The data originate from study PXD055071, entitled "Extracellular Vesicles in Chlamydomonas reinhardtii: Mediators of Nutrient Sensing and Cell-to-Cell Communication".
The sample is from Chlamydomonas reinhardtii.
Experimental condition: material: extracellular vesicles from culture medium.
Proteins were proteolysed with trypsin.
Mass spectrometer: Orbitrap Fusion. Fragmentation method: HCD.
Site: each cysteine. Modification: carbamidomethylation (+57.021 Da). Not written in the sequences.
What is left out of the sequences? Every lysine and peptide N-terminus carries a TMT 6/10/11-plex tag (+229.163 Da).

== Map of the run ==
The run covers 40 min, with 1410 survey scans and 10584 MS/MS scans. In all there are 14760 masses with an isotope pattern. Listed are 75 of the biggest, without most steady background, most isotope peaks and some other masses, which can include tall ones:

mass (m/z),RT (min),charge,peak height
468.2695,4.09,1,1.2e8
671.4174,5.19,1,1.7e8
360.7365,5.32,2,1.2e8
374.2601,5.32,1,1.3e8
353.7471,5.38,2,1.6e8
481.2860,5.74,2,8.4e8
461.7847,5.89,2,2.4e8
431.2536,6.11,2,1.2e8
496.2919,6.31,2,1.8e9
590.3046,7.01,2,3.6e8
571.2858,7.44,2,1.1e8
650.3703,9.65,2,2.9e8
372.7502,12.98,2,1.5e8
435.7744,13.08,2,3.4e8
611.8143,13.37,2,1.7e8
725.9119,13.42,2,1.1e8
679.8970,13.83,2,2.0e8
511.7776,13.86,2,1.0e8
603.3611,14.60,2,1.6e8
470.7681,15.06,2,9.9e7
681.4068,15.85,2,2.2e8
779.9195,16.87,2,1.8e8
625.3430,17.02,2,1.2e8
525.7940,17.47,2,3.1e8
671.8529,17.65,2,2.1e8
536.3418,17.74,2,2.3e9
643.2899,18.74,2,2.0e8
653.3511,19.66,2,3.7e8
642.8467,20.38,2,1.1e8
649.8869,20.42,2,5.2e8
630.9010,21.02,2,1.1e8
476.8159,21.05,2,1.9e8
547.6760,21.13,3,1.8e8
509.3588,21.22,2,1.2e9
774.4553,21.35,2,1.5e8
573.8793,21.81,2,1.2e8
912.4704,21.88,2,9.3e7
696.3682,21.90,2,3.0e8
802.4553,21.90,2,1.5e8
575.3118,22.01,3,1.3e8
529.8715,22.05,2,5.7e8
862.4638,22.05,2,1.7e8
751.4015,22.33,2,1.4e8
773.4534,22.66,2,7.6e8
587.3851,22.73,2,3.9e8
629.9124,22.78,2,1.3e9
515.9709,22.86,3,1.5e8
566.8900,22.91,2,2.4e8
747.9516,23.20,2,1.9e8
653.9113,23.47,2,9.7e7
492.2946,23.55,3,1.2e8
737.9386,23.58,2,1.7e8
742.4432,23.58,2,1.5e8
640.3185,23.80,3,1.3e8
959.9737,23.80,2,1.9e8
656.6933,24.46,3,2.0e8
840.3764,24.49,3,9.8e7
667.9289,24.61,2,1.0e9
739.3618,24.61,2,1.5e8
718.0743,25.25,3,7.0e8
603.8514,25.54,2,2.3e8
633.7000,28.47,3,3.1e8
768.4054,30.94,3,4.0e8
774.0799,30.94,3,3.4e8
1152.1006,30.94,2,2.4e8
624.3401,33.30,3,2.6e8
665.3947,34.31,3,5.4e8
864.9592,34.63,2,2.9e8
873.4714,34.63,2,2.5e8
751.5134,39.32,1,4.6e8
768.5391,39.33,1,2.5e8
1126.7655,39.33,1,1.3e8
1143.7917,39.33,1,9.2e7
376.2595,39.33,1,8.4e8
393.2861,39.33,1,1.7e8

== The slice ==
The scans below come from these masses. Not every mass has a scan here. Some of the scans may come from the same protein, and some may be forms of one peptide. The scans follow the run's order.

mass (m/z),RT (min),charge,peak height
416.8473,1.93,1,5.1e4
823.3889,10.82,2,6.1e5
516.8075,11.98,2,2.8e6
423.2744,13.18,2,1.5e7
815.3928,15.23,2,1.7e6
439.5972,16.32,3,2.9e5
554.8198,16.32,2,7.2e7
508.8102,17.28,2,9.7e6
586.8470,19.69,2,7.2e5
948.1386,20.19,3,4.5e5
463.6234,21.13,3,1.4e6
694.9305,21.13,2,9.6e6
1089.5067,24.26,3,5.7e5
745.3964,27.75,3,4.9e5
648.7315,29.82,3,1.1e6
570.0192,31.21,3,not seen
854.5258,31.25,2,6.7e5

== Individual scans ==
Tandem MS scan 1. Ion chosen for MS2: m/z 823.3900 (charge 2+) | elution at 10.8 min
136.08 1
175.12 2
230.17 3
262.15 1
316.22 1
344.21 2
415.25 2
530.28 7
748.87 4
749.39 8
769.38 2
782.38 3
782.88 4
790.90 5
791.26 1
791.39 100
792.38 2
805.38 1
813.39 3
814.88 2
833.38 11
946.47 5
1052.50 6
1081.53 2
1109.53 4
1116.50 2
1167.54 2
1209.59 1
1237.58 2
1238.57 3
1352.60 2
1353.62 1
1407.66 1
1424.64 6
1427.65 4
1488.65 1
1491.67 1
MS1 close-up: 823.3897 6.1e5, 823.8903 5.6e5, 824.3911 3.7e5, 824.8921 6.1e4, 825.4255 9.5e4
Peak labels:
prec-CH4SO++: 791.39
b6: 833.38
y6-CH4SO: 749.39
b3: 530.28
y9-CH4SO: 1052.50
b7: 946.47
b8: 1109.53
cleaved tag: 230.17
y6: 813.39
prec-NH3++: 814.88
b1: 344.21
y1: 175.12
y9: 1116.50
a8: 1081.53
b2: 415.25
imm Y: 136.08
b11-CH4SO: 1407.66
y2: 262.15
a1: 316.22
Candidates:
#1 NADSTDLYQM(+15.99)SR | very high, 99%

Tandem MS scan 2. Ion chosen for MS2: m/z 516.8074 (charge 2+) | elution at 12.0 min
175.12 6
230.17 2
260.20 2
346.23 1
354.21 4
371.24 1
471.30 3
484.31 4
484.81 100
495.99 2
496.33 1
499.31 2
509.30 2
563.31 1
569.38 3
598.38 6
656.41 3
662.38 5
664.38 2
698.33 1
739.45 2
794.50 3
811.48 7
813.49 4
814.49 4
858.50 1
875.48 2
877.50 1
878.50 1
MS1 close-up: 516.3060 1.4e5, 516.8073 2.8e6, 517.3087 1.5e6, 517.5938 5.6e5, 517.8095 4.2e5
Peak labels:
prec-CH4SO++: 484.81
b4-CH4SO: 598.38
y1: 175.12
b4: 662.38
y3-NH3: 354.21
y6: 656.41
b6-CH4SO: 794.50
y5: 569.38
b3-CH4SO: 499.31
cleaved tag: 230.17
b3: 563.31
y3: 371.24
b6: 858.50
Candidates:
#1 M(+15.99)SVVPVR | high, 90%

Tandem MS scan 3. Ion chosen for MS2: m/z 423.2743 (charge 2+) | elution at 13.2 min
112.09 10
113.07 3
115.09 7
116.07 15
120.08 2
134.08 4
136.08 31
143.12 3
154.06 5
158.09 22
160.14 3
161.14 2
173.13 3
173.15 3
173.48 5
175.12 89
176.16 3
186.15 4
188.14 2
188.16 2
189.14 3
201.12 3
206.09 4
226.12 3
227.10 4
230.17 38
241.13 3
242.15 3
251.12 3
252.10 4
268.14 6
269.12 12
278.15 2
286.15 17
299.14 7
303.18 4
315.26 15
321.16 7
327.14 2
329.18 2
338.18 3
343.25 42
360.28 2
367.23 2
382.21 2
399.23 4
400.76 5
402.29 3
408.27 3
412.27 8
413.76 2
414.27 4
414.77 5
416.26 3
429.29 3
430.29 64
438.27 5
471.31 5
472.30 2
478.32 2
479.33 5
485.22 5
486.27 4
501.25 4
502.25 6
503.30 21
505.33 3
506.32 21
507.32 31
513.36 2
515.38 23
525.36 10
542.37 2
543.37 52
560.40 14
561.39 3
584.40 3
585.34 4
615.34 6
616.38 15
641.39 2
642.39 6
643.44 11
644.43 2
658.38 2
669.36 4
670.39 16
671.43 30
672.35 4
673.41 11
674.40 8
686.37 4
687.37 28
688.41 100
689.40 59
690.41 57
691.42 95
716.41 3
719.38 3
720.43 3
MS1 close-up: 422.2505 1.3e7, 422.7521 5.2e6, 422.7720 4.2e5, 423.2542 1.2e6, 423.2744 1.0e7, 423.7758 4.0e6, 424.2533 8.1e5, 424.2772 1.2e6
Peak labels: no ion series assigned
Candidates: unknown

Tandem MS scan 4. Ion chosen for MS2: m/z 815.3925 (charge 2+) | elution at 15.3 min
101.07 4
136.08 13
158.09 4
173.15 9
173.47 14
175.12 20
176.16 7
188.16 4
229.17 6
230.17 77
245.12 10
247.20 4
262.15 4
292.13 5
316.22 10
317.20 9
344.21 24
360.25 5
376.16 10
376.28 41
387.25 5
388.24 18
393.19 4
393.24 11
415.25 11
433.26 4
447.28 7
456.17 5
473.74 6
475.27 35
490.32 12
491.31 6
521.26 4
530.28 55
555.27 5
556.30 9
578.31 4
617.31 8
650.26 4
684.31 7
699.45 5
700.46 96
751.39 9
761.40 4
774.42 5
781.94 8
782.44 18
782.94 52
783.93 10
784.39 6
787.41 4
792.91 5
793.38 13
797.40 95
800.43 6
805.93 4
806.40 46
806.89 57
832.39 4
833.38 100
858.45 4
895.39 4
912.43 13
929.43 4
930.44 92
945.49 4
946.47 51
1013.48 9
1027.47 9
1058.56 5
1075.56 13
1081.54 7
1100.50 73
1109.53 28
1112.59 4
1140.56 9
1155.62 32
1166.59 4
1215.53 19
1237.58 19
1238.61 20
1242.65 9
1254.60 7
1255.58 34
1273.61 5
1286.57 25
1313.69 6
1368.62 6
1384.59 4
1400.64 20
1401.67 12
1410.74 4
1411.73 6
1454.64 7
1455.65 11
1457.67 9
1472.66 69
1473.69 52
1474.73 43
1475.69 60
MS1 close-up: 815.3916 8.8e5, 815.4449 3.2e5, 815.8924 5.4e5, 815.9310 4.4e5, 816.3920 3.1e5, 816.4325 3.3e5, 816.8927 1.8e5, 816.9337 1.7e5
Compared with scan 1, this peptide measures about 15.99 Da lighter. Shared peaks include scan 1's b1, b2, b3, b6, b7, b8, y1 and y2. Shifted by that mass: scan 1's y6 to 797.40, y9 to 1100.50.
Peak labels:
b6: 833.38
y6: 797.40
cleaved tag: 230.17
y9: 1100.50
prec-NH3++: 806.89
b3: 530.28
b7: 946.47
b8: 1109.53
y11: 1286.57
b1: 344.21
y1: 175.12
b9: 1237.58
y10: 1215.53
imm Y: 136.08
y7: 912.43
b11: 1455.65
b2: 415.25
y2-NH3: 245.12
a1: 316.22
y3-NH3: 376.16
y8: 1013.48
b4: 617.31
a8: 1081.54
y5: 684.31
b10: 1368.62
a2: 387.25
y3: 393.19
y7-NH3: 895.39
y4: 521.26
b7-NH3: 929.43
y2: 262.15
y1-NH3: 158.09
imm Q: 101.07
Candidates:
#1 NADSTDLYQMSR | very high, 99%
Probable second peptide in the scan: SASPGGEDPLNK, 2+, precursor 815.45. Ions: y1 376.28, b2 388.24, b3 475.27, y2 490.32, y4 700.46, b8 930.44, y9 1155.62, y10 1242.65, y11 1313.69

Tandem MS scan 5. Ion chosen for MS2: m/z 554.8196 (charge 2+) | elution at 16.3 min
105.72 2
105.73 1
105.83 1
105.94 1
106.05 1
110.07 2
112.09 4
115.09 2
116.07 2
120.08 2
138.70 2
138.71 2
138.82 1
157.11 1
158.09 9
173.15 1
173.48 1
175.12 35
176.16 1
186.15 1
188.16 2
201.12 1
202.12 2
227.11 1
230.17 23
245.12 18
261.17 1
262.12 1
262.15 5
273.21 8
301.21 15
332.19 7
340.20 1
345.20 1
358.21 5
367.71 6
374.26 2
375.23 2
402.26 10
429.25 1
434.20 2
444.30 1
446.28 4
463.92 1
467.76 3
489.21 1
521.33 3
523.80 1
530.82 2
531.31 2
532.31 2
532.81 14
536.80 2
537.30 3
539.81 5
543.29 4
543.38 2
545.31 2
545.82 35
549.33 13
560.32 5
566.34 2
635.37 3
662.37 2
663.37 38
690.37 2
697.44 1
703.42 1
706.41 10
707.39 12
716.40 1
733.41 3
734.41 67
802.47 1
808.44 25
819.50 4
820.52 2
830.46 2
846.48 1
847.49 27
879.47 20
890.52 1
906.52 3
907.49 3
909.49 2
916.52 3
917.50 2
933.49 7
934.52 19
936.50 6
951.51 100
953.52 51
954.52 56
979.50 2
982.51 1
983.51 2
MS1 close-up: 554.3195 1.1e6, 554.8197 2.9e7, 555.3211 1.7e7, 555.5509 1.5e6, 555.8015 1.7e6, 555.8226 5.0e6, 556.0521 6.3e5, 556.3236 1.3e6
Peak labels:
b5: 734.41
b4: 663.37
prec-H2O++: 545.82
y1: 175.12
b6: 847.49
y7: 808.44
cleaved tag: 230.17
b7: 934.52
y2-NH3: 245.12
b1: 301.21
b3: 549.33
y6: 707.39
a5: 706.41
b2: 402.26
y1-NH3: 158.09
a1: 273.21
y3-NH3: 358.21
y5: 560.32
y2: 262.15
y4: 446.28
a6: 819.50
imm R-NH3: 112.09
y5-NH3: 543.29
b7-H2O: 916.52
a4: 635.37
a3: 521.33
b7-NH3: 917.50
y3: 375.23
imm F: 120.08
b3-H2O: 531.31
b6-NH3: 830.46
a2: 374.26
y1-H2O: 157.11
LS internal: 201.12
y6-H2O++: 345.20
y4-NH3: 429.25
FN internal: 262.12
b5-H2O: 716.40
Candidates:
#1 ATFNALSR | very high, 99%

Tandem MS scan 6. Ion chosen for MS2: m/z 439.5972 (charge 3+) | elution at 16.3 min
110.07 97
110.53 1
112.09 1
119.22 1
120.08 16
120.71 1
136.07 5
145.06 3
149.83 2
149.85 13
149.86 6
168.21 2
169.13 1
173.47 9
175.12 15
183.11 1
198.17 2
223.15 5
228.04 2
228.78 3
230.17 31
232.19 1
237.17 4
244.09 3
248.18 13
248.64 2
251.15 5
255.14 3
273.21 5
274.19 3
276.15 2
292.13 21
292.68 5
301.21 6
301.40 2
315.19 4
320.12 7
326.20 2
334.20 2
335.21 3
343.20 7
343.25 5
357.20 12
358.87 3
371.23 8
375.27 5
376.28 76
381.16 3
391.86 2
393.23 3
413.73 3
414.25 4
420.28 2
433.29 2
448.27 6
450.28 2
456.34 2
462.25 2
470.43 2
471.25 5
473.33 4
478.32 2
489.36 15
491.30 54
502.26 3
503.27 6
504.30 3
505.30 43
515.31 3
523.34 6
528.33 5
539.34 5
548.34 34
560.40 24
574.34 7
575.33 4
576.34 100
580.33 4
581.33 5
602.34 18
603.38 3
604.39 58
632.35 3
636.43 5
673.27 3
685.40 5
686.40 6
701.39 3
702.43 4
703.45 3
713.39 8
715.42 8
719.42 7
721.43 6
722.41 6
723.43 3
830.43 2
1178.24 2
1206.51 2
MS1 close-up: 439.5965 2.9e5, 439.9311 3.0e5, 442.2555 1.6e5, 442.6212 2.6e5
Peak labels:
b4: 576.34
imm H: 110.07
y1: 376.28
y3: 604.39
y2: 491.30
b3: 505.30
a4: 548.34
cleaved tag: 230.17
imm F: 120.08
b5++: 357.20
y4++: 371.23
b5: 713.39
b1: 301.21
b2: 448.27
a1: 273.21
a5: 685.40
HL internal: 251.15
HL-CO internal: 223.15
b7++: 471.25
y4-H2O: 723.43
b7-H2O++: 462.25
a2: 420.28
Candidates:
#1 AFGAHLDK | very high, 99%

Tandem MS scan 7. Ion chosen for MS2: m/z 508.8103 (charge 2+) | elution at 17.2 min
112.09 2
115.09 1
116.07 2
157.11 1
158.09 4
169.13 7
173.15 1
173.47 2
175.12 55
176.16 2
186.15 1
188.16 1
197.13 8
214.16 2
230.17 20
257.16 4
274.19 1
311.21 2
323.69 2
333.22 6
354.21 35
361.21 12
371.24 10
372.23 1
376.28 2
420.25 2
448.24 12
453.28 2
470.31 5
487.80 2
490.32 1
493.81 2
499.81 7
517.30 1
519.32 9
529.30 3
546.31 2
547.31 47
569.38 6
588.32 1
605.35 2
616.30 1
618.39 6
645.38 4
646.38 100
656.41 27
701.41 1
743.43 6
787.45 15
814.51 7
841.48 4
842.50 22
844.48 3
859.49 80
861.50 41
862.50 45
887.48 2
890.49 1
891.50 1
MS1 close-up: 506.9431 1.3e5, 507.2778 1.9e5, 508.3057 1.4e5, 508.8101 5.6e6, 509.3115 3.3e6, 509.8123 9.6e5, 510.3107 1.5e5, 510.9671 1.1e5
Relative to scan 2, the neutral mass is about 15.99 Da lighter. The peaks in common include scan 2's y1, y3, y5 and y6. Shifted by that mass: scan 2's b3 to 547.31, b4 to 646.38, b6 to 842.50.
Peak labels:
b4: 646.38
y1: 175.12
b3: 547.31
y3-NH3: 354.21
y6: 656.41
b6: 842.50
cleaved tag: 230.17
b2: 448.24
b1: 361.21
y3: 371.24
a3: 519.32
VP internal: 197.13
prec-H2O++: 499.81
a6: 814.51
VP-CO internal: 169.13
b5: 743.43
a1: 333.22
a4: 618.39
y5: 569.38
y4: 470.31
y1-NH3: 158.09
y2-NH3: 257.16
b3-H2O: 529.30
y4-NH3: 453.28
imm R-NH3: 112.09
a2: 420.25
y2: 274.19
y1-H2O: 157.11
Candidates:
#1 MSVVPVR | very high, 99%

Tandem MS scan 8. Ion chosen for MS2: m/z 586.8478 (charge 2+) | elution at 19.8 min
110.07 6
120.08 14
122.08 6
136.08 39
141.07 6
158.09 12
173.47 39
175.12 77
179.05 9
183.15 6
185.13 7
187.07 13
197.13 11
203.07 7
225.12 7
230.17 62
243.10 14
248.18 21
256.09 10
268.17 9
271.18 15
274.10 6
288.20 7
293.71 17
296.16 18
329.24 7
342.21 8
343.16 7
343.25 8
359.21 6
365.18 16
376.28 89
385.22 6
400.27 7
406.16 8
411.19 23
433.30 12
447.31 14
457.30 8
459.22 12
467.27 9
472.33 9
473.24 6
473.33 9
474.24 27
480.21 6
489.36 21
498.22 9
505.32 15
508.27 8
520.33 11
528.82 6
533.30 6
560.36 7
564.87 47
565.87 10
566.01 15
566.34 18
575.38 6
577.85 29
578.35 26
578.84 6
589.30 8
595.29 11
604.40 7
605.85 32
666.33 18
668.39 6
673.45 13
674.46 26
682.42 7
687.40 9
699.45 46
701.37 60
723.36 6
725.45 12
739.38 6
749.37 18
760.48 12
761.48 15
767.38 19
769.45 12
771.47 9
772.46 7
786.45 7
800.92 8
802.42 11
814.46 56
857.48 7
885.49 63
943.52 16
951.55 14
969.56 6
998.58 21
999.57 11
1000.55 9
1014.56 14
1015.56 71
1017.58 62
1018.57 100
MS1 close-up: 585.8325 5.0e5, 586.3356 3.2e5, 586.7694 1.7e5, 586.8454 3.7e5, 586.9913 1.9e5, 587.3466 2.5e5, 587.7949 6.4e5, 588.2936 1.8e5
Peak labels:
y1: 175.12
b6: 885.49
cleaved tag: 230.17
b4: 701.37
b5: 814.46
y6: 699.45
b2: 474.24
b7: 998.58
y2-NH3: 271.18
y1-NH3: 158.09
y4: 472.33
y3-NH3: 342.21
DNI internal: 343.16
y6-NH3: 682.42
y2: 288.20
b1: 359.21
Candidates:
#1 EDNIIALR | high, 95%

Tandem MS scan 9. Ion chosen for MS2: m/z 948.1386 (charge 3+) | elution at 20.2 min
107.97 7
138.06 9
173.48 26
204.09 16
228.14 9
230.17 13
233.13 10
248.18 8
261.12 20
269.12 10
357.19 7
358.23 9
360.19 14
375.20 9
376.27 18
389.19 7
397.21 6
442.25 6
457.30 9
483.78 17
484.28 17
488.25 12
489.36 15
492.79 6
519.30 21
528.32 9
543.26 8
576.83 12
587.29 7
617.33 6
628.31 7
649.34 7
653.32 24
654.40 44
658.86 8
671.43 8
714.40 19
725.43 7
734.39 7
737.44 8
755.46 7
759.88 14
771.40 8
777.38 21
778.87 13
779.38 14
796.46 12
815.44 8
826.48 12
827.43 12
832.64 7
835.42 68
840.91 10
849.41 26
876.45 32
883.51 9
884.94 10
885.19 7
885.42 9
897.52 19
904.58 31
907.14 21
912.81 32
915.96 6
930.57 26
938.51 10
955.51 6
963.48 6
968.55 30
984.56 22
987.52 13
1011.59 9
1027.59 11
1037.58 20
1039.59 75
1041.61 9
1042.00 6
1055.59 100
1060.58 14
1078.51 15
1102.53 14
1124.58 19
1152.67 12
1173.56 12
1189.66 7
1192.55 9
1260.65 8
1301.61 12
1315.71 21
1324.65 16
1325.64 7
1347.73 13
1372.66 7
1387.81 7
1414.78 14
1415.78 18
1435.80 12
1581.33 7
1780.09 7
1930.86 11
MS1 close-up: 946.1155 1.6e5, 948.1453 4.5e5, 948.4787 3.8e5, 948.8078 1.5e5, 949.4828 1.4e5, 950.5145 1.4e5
Peak labels:
b6: 876.45
b5: 777.38
y8: 1124.58
y1: 376.27
b3-H2O: 484.28
y10: 1324.65
b8: 1078.51
y2: 489.36
y8-CH4SO: 1060.58
cleaved tag: 230.17
y6: 938.51
b9: 1192.55
y4: 737.44
b7: 963.48
Candidates:
#1 NASM(+15.99)QVSDNLNVAEGENSTM(+15.99)LK | high, 90%

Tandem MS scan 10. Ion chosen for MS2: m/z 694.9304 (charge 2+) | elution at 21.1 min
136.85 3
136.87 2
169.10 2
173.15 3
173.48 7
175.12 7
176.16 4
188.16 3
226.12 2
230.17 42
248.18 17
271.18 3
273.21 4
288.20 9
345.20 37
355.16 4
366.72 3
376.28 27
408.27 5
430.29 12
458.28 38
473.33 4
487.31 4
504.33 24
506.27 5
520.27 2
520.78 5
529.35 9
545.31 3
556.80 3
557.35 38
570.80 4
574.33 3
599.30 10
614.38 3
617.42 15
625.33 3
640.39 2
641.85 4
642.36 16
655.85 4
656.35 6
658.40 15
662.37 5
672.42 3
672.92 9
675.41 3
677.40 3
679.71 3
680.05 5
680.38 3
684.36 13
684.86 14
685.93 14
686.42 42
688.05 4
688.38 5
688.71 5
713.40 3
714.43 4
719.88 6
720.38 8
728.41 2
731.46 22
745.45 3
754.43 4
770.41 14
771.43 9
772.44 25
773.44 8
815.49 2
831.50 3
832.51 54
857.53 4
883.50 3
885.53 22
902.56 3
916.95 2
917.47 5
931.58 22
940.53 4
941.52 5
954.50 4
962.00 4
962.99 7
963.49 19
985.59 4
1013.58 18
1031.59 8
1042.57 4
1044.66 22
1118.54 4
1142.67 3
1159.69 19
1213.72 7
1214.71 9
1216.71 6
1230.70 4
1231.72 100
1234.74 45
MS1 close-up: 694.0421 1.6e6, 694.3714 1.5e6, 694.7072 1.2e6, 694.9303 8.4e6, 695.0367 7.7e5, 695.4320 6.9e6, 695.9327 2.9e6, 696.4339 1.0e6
Peak labels:
y5: 832.51
cleaved tag: 230.17
prec-NH3++: 686.42
b2: 458.28
b3: 557.35
b1: 345.20
y1: 376.28
b5: 772.44
y2: 504.33
y6: 931.58
b6: 885.53
y4: 731.46
y7: 1044.66
b7: 1013.58
b4: 658.40
y3: 617.42
prec-H2O++: 685.93
a2: 430.29
a3: 529.35
b5-H2O: 754.43
a6: 857.53
y2-NH3: 487.31
y4-NH3: 714.43
a7: 985.59
y5-NH3: 815.49
b4-H2O: 640.39
Candidates:
#1 DLVTNLQK | very high, 99%

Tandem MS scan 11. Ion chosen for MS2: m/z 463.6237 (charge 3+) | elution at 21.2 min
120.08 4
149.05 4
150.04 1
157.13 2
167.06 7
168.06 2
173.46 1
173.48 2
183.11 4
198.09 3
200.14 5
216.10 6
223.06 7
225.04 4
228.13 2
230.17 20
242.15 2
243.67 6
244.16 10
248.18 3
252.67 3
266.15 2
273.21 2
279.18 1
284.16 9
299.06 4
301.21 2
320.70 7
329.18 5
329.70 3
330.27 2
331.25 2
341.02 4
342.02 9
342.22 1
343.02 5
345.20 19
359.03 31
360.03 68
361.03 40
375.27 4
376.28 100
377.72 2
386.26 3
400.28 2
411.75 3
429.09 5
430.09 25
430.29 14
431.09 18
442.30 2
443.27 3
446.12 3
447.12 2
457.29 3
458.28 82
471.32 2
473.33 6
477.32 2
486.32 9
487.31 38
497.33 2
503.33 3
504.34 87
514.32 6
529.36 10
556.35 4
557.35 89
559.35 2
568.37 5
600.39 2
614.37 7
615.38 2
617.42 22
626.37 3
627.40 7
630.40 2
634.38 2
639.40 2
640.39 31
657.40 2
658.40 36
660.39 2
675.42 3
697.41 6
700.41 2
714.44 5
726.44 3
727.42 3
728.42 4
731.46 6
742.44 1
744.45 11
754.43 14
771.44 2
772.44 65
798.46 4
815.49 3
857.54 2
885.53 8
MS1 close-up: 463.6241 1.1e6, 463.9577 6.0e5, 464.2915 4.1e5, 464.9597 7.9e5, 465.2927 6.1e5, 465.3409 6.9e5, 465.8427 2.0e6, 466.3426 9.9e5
The same neutral mass as scan 10, at another charge and at about the same time. Recurring here: that scan's b3, b4, b5, b6, y1, y2, y3 and y4.
Peak labels:
y1: 376.28
b3: 557.35
y2: 504.34
b2: 458.28
b5: 772.44
y2-NH3: 487.31
b4: 658.40
b4-H2O: 640.39
y3: 617.42
cleaved tag: 230.17
b1: 345.20
a2: 430.29
b5-H2O: 754.43
a5: 744.45
a3: 529.36
y2-NH3++: 244.16
y2-H2O: 486.32
b6: 885.53
TN internal: 216.10
y4: 731.46
y7-NH3++: 514.32
NL-CO internal: 200.14
y4-NH3: 714.44
TNL internal: 329.18
TN-H2O internal: 198.09
y6-H2O++: 457.29
y2++: 252.67
y5-NH3: 815.49
y3-NH3: 600.39
LQ internal: 242.15
NL internal: 228.13
a4: 630.40
Candidates:
#1 DLVTNLQK | very high, 99%

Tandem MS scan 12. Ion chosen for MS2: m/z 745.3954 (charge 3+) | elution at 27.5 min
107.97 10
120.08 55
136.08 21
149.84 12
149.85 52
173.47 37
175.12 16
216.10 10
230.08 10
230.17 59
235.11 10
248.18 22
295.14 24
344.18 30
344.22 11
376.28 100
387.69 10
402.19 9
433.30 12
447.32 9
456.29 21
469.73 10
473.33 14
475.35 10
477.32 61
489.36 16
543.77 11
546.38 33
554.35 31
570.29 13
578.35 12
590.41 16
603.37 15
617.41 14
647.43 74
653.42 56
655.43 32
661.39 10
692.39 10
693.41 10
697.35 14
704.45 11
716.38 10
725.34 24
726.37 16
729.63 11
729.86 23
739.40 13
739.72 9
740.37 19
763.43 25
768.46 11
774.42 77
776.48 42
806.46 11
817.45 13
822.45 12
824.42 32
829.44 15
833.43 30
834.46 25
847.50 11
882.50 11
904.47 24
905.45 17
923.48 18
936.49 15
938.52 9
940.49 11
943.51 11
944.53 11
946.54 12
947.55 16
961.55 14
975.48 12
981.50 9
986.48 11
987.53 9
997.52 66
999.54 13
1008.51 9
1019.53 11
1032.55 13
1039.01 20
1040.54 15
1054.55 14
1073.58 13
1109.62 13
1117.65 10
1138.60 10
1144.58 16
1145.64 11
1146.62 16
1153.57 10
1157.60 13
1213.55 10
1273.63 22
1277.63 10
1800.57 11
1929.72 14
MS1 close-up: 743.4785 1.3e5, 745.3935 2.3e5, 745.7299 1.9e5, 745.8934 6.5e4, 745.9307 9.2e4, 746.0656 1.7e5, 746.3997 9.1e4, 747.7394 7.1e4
Peak labels:
y1: 376.28
y4: 647.43
b7: 997.52
y2: 477.32
cleaved tag: 230.17
b4: 653.42
imm F: 120.08
y5: 776.48
b3: 554.35
y11-NH3++: 725.34
b9: 1273.63
y3: 590.41
b8: 1144.58
y7: 961.55
prec-H2O+++: 739.40
y8-NH3: 1073.58
y7-NH3: 944.53
b1: 344.22
b6: 882.50
y6: 847.50
prec-NH3+++: 739.72
Candidates:
#1 NPLVN(+0.98)NDFENAEGLTK | moderate, 75%
#2 NPLVNN(+0.98)DFENAEGLTK | very low, 20%

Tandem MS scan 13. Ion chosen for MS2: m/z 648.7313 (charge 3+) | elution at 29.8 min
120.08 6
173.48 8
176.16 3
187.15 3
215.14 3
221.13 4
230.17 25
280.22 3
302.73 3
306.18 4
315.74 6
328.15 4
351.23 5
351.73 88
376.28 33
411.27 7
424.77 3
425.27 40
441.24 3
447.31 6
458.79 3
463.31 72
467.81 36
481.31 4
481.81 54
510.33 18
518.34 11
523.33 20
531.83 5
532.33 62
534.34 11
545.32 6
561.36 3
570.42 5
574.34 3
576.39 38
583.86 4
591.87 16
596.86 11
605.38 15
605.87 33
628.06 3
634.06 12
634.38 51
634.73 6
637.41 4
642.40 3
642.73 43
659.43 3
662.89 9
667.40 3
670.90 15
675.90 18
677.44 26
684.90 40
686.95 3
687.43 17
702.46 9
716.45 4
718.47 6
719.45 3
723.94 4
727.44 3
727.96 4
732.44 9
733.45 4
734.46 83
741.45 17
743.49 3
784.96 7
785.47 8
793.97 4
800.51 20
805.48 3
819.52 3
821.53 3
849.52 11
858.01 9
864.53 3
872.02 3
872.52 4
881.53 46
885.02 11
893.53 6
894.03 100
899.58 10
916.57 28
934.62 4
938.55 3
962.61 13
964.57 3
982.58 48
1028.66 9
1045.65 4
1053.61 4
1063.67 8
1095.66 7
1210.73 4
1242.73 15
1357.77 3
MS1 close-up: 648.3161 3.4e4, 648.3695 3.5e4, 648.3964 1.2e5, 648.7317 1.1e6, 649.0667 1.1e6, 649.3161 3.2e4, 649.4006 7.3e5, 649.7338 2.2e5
Peak labels:
b2++: 351.73
y5: 734.46
y2: 463.31
b5++: 532.33
b4++: 481.81
b7++: 634.38
y7: 982.58
y6: 881.53
prec-H2O+++: 642.73
b3++: 425.27
b8++: 684.90
y3: 576.39
b6++: 605.87
y1: 376.28
y4: 677.44
cleaved tag: 230.17
b5-H2O++: 523.33
b8-H2O++: 675.90
b9++: 741.45
y9: 1242.73
b4: 962.61
b3: 849.52
b6-H2O++: 596.86
b2: 702.46
b9-H2O++: 732.44
b5: 1063.67
b10++ isotope: 785.47
y8: 1095.66
b10++: 784.96
imm F: 120.08
a4: 934.62
b5-H2O: 1045.65
y5-H2O: 716.45
b6: 1210.73
IT-CO internal: 187.15
y4-H2O: 659.43
y7-H2O: 964.57
a3: 821.53
IT internal: 215.14
y10: 1357.77
Candidates:
#1 KDFITFGTLSK | very high, 99%

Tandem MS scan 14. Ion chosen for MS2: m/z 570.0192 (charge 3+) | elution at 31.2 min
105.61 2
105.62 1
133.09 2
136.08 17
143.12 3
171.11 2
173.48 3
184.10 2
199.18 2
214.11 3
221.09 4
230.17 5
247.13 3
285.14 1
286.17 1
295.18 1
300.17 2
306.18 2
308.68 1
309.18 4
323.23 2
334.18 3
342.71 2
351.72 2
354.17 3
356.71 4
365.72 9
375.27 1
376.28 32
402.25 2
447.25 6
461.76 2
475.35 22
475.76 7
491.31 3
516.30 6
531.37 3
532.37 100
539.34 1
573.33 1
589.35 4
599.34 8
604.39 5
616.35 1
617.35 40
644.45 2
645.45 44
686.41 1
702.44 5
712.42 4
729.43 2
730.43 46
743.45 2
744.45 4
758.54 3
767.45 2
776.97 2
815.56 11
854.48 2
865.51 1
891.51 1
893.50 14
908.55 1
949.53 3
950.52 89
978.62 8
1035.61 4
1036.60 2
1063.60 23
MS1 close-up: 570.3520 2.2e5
Peak labels:
y3: 532.37
b7: 950.52
b5: 730.43
y4: 645.45
b4: 617.35
y1: 376.28
b8: 1063.60
y2: 475.35
imm Y: 136.08
b6: 893.50
y6: 815.56
y7: 978.62
b4-H2O: 599.34
b3: 516.30
cleaved tag: 230.17
a5: 702.44
YG internal: 221.09
a8: 1035.61
a4: 589.35
b5-H2O: 712.42
GI-CO internal: 143.12
IYG internal: 334.18
y5: 758.54
GI internal: 171.11
y4++: 323.23
b2: 402.25
a6: 865.51
Candidates:
#1 TANTIYGIIGVK | very high, 99%

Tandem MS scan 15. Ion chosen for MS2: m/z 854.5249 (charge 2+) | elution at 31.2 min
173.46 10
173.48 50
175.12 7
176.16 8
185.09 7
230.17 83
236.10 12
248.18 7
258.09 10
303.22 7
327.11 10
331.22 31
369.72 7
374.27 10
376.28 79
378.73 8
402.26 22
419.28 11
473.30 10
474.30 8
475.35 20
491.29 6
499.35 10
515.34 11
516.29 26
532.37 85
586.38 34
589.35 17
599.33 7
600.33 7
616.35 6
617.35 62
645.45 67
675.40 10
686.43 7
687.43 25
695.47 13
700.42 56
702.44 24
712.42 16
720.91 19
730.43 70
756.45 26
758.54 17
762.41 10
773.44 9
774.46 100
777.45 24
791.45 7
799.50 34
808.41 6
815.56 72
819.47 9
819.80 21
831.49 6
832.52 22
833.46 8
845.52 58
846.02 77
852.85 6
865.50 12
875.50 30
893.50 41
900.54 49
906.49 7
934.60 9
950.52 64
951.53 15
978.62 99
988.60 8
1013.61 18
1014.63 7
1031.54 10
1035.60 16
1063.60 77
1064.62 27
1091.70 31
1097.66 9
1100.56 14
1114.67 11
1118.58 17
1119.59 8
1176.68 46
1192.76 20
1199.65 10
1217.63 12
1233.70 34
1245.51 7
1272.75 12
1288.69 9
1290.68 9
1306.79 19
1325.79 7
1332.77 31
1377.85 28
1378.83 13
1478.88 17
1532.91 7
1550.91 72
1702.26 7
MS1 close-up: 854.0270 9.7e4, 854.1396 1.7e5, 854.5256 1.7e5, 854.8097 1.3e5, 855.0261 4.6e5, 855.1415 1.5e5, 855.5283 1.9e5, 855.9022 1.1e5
Same neutral mass as scan 14, in a different charge state and at about the same time. The peaks in common include that scan's b8, y1, y2, y3, y4, y5, y6 and y7.
Peak labels:
y7: 978.62
y3: 532.37
cleaved tag: 230.17
y1: 376.28
prec-NH3++: 846.02
b8: 1063.60
y6: 815.56
b5: 730.43
y4: 645.45
b7: 950.52
b4: 617.35
prec-H2O++: 845.52
b9: 1176.68
b6: 893.50
b10: 1233.70
y8: 1091.70
b11: 1332.77
b1: 331.22
b3: 516.29
a5: 702.44
b2: 402.26
y9: 1192.76
y2: 475.35
y10: 1306.79
y5: 758.54
a4: 589.35
a8: 1035.60
b5-H2O: 712.42
a6: 865.50
y3-NH3: 515.34
a1: 303.22
b4-H2O: 599.33
Candidates:
#1 TANTIYGIIGVK | very high, 99%

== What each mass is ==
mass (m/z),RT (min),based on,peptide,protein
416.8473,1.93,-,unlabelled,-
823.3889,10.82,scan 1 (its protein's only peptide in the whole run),NADSTDLYQM(+15.99)SR,Dihydrolipoamide acetyltransferase component of pyruvate dehydrogenase complex (A0A2K3DW88) (rests on one peptide)
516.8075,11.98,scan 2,M(+15.99)SVVPVR,Small ribosomal subunit protein uS5 (A0A2K3E794)
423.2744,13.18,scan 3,unlabelled,-
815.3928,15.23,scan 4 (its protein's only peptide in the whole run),NADSTDLYQMSR,Dihydrolipoamide acetyltransferase component of pyruvate dehydrogenase complex (A0A2K3DW88) (rests on one peptide)
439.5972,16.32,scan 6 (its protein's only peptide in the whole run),AFGAHLDK,pantothenate kinase (A0A2K3D138) (rests on one peptide)
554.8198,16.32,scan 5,ATFNALSR,Small ribosomal subunit protein uS5 (A0A2K3E794)
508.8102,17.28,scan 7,MSVVPVR,Small ribosomal subunit protein uS5 (A0A2K3E794)
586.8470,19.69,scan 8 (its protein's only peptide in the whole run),EDNIIALR,Importin subunit alpha (A8J9Q1) (rests on one peptide)
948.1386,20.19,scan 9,NASM(+15.99)QVSDNLNVAEGENSTM(+15.99)LK,rps3
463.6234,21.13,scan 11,DLVTNLQK,rps3
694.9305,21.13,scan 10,DLVTNLQK,rps3
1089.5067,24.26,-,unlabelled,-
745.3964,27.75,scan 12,NPLVN(+0.98)NDFENAEGLTK (site uncertain),rps3
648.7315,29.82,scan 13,KDFITFGTLSK,rps3
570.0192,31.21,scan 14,TANTIYGIIGVK,rps3
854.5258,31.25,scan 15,TANTIYGIIGVK,rps3

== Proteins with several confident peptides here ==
- Scans 2, 5 and 7: 2 peptides of Small ribosomal subunit protein uS5 (CHLRE_01g039250v5, A0A2K3E794). These scans cover residues 158-164 and 237-244 of its 286 residues.
- Scans 9, 10, 11, 12, 13, 14 and 15: 5 peptides of Small ribosomal subunit protein uS3c (rps3, Q08365). These scans cover residues 114-121, 135-156, 381-391, 555-570 and 691-702 of its 712 residues.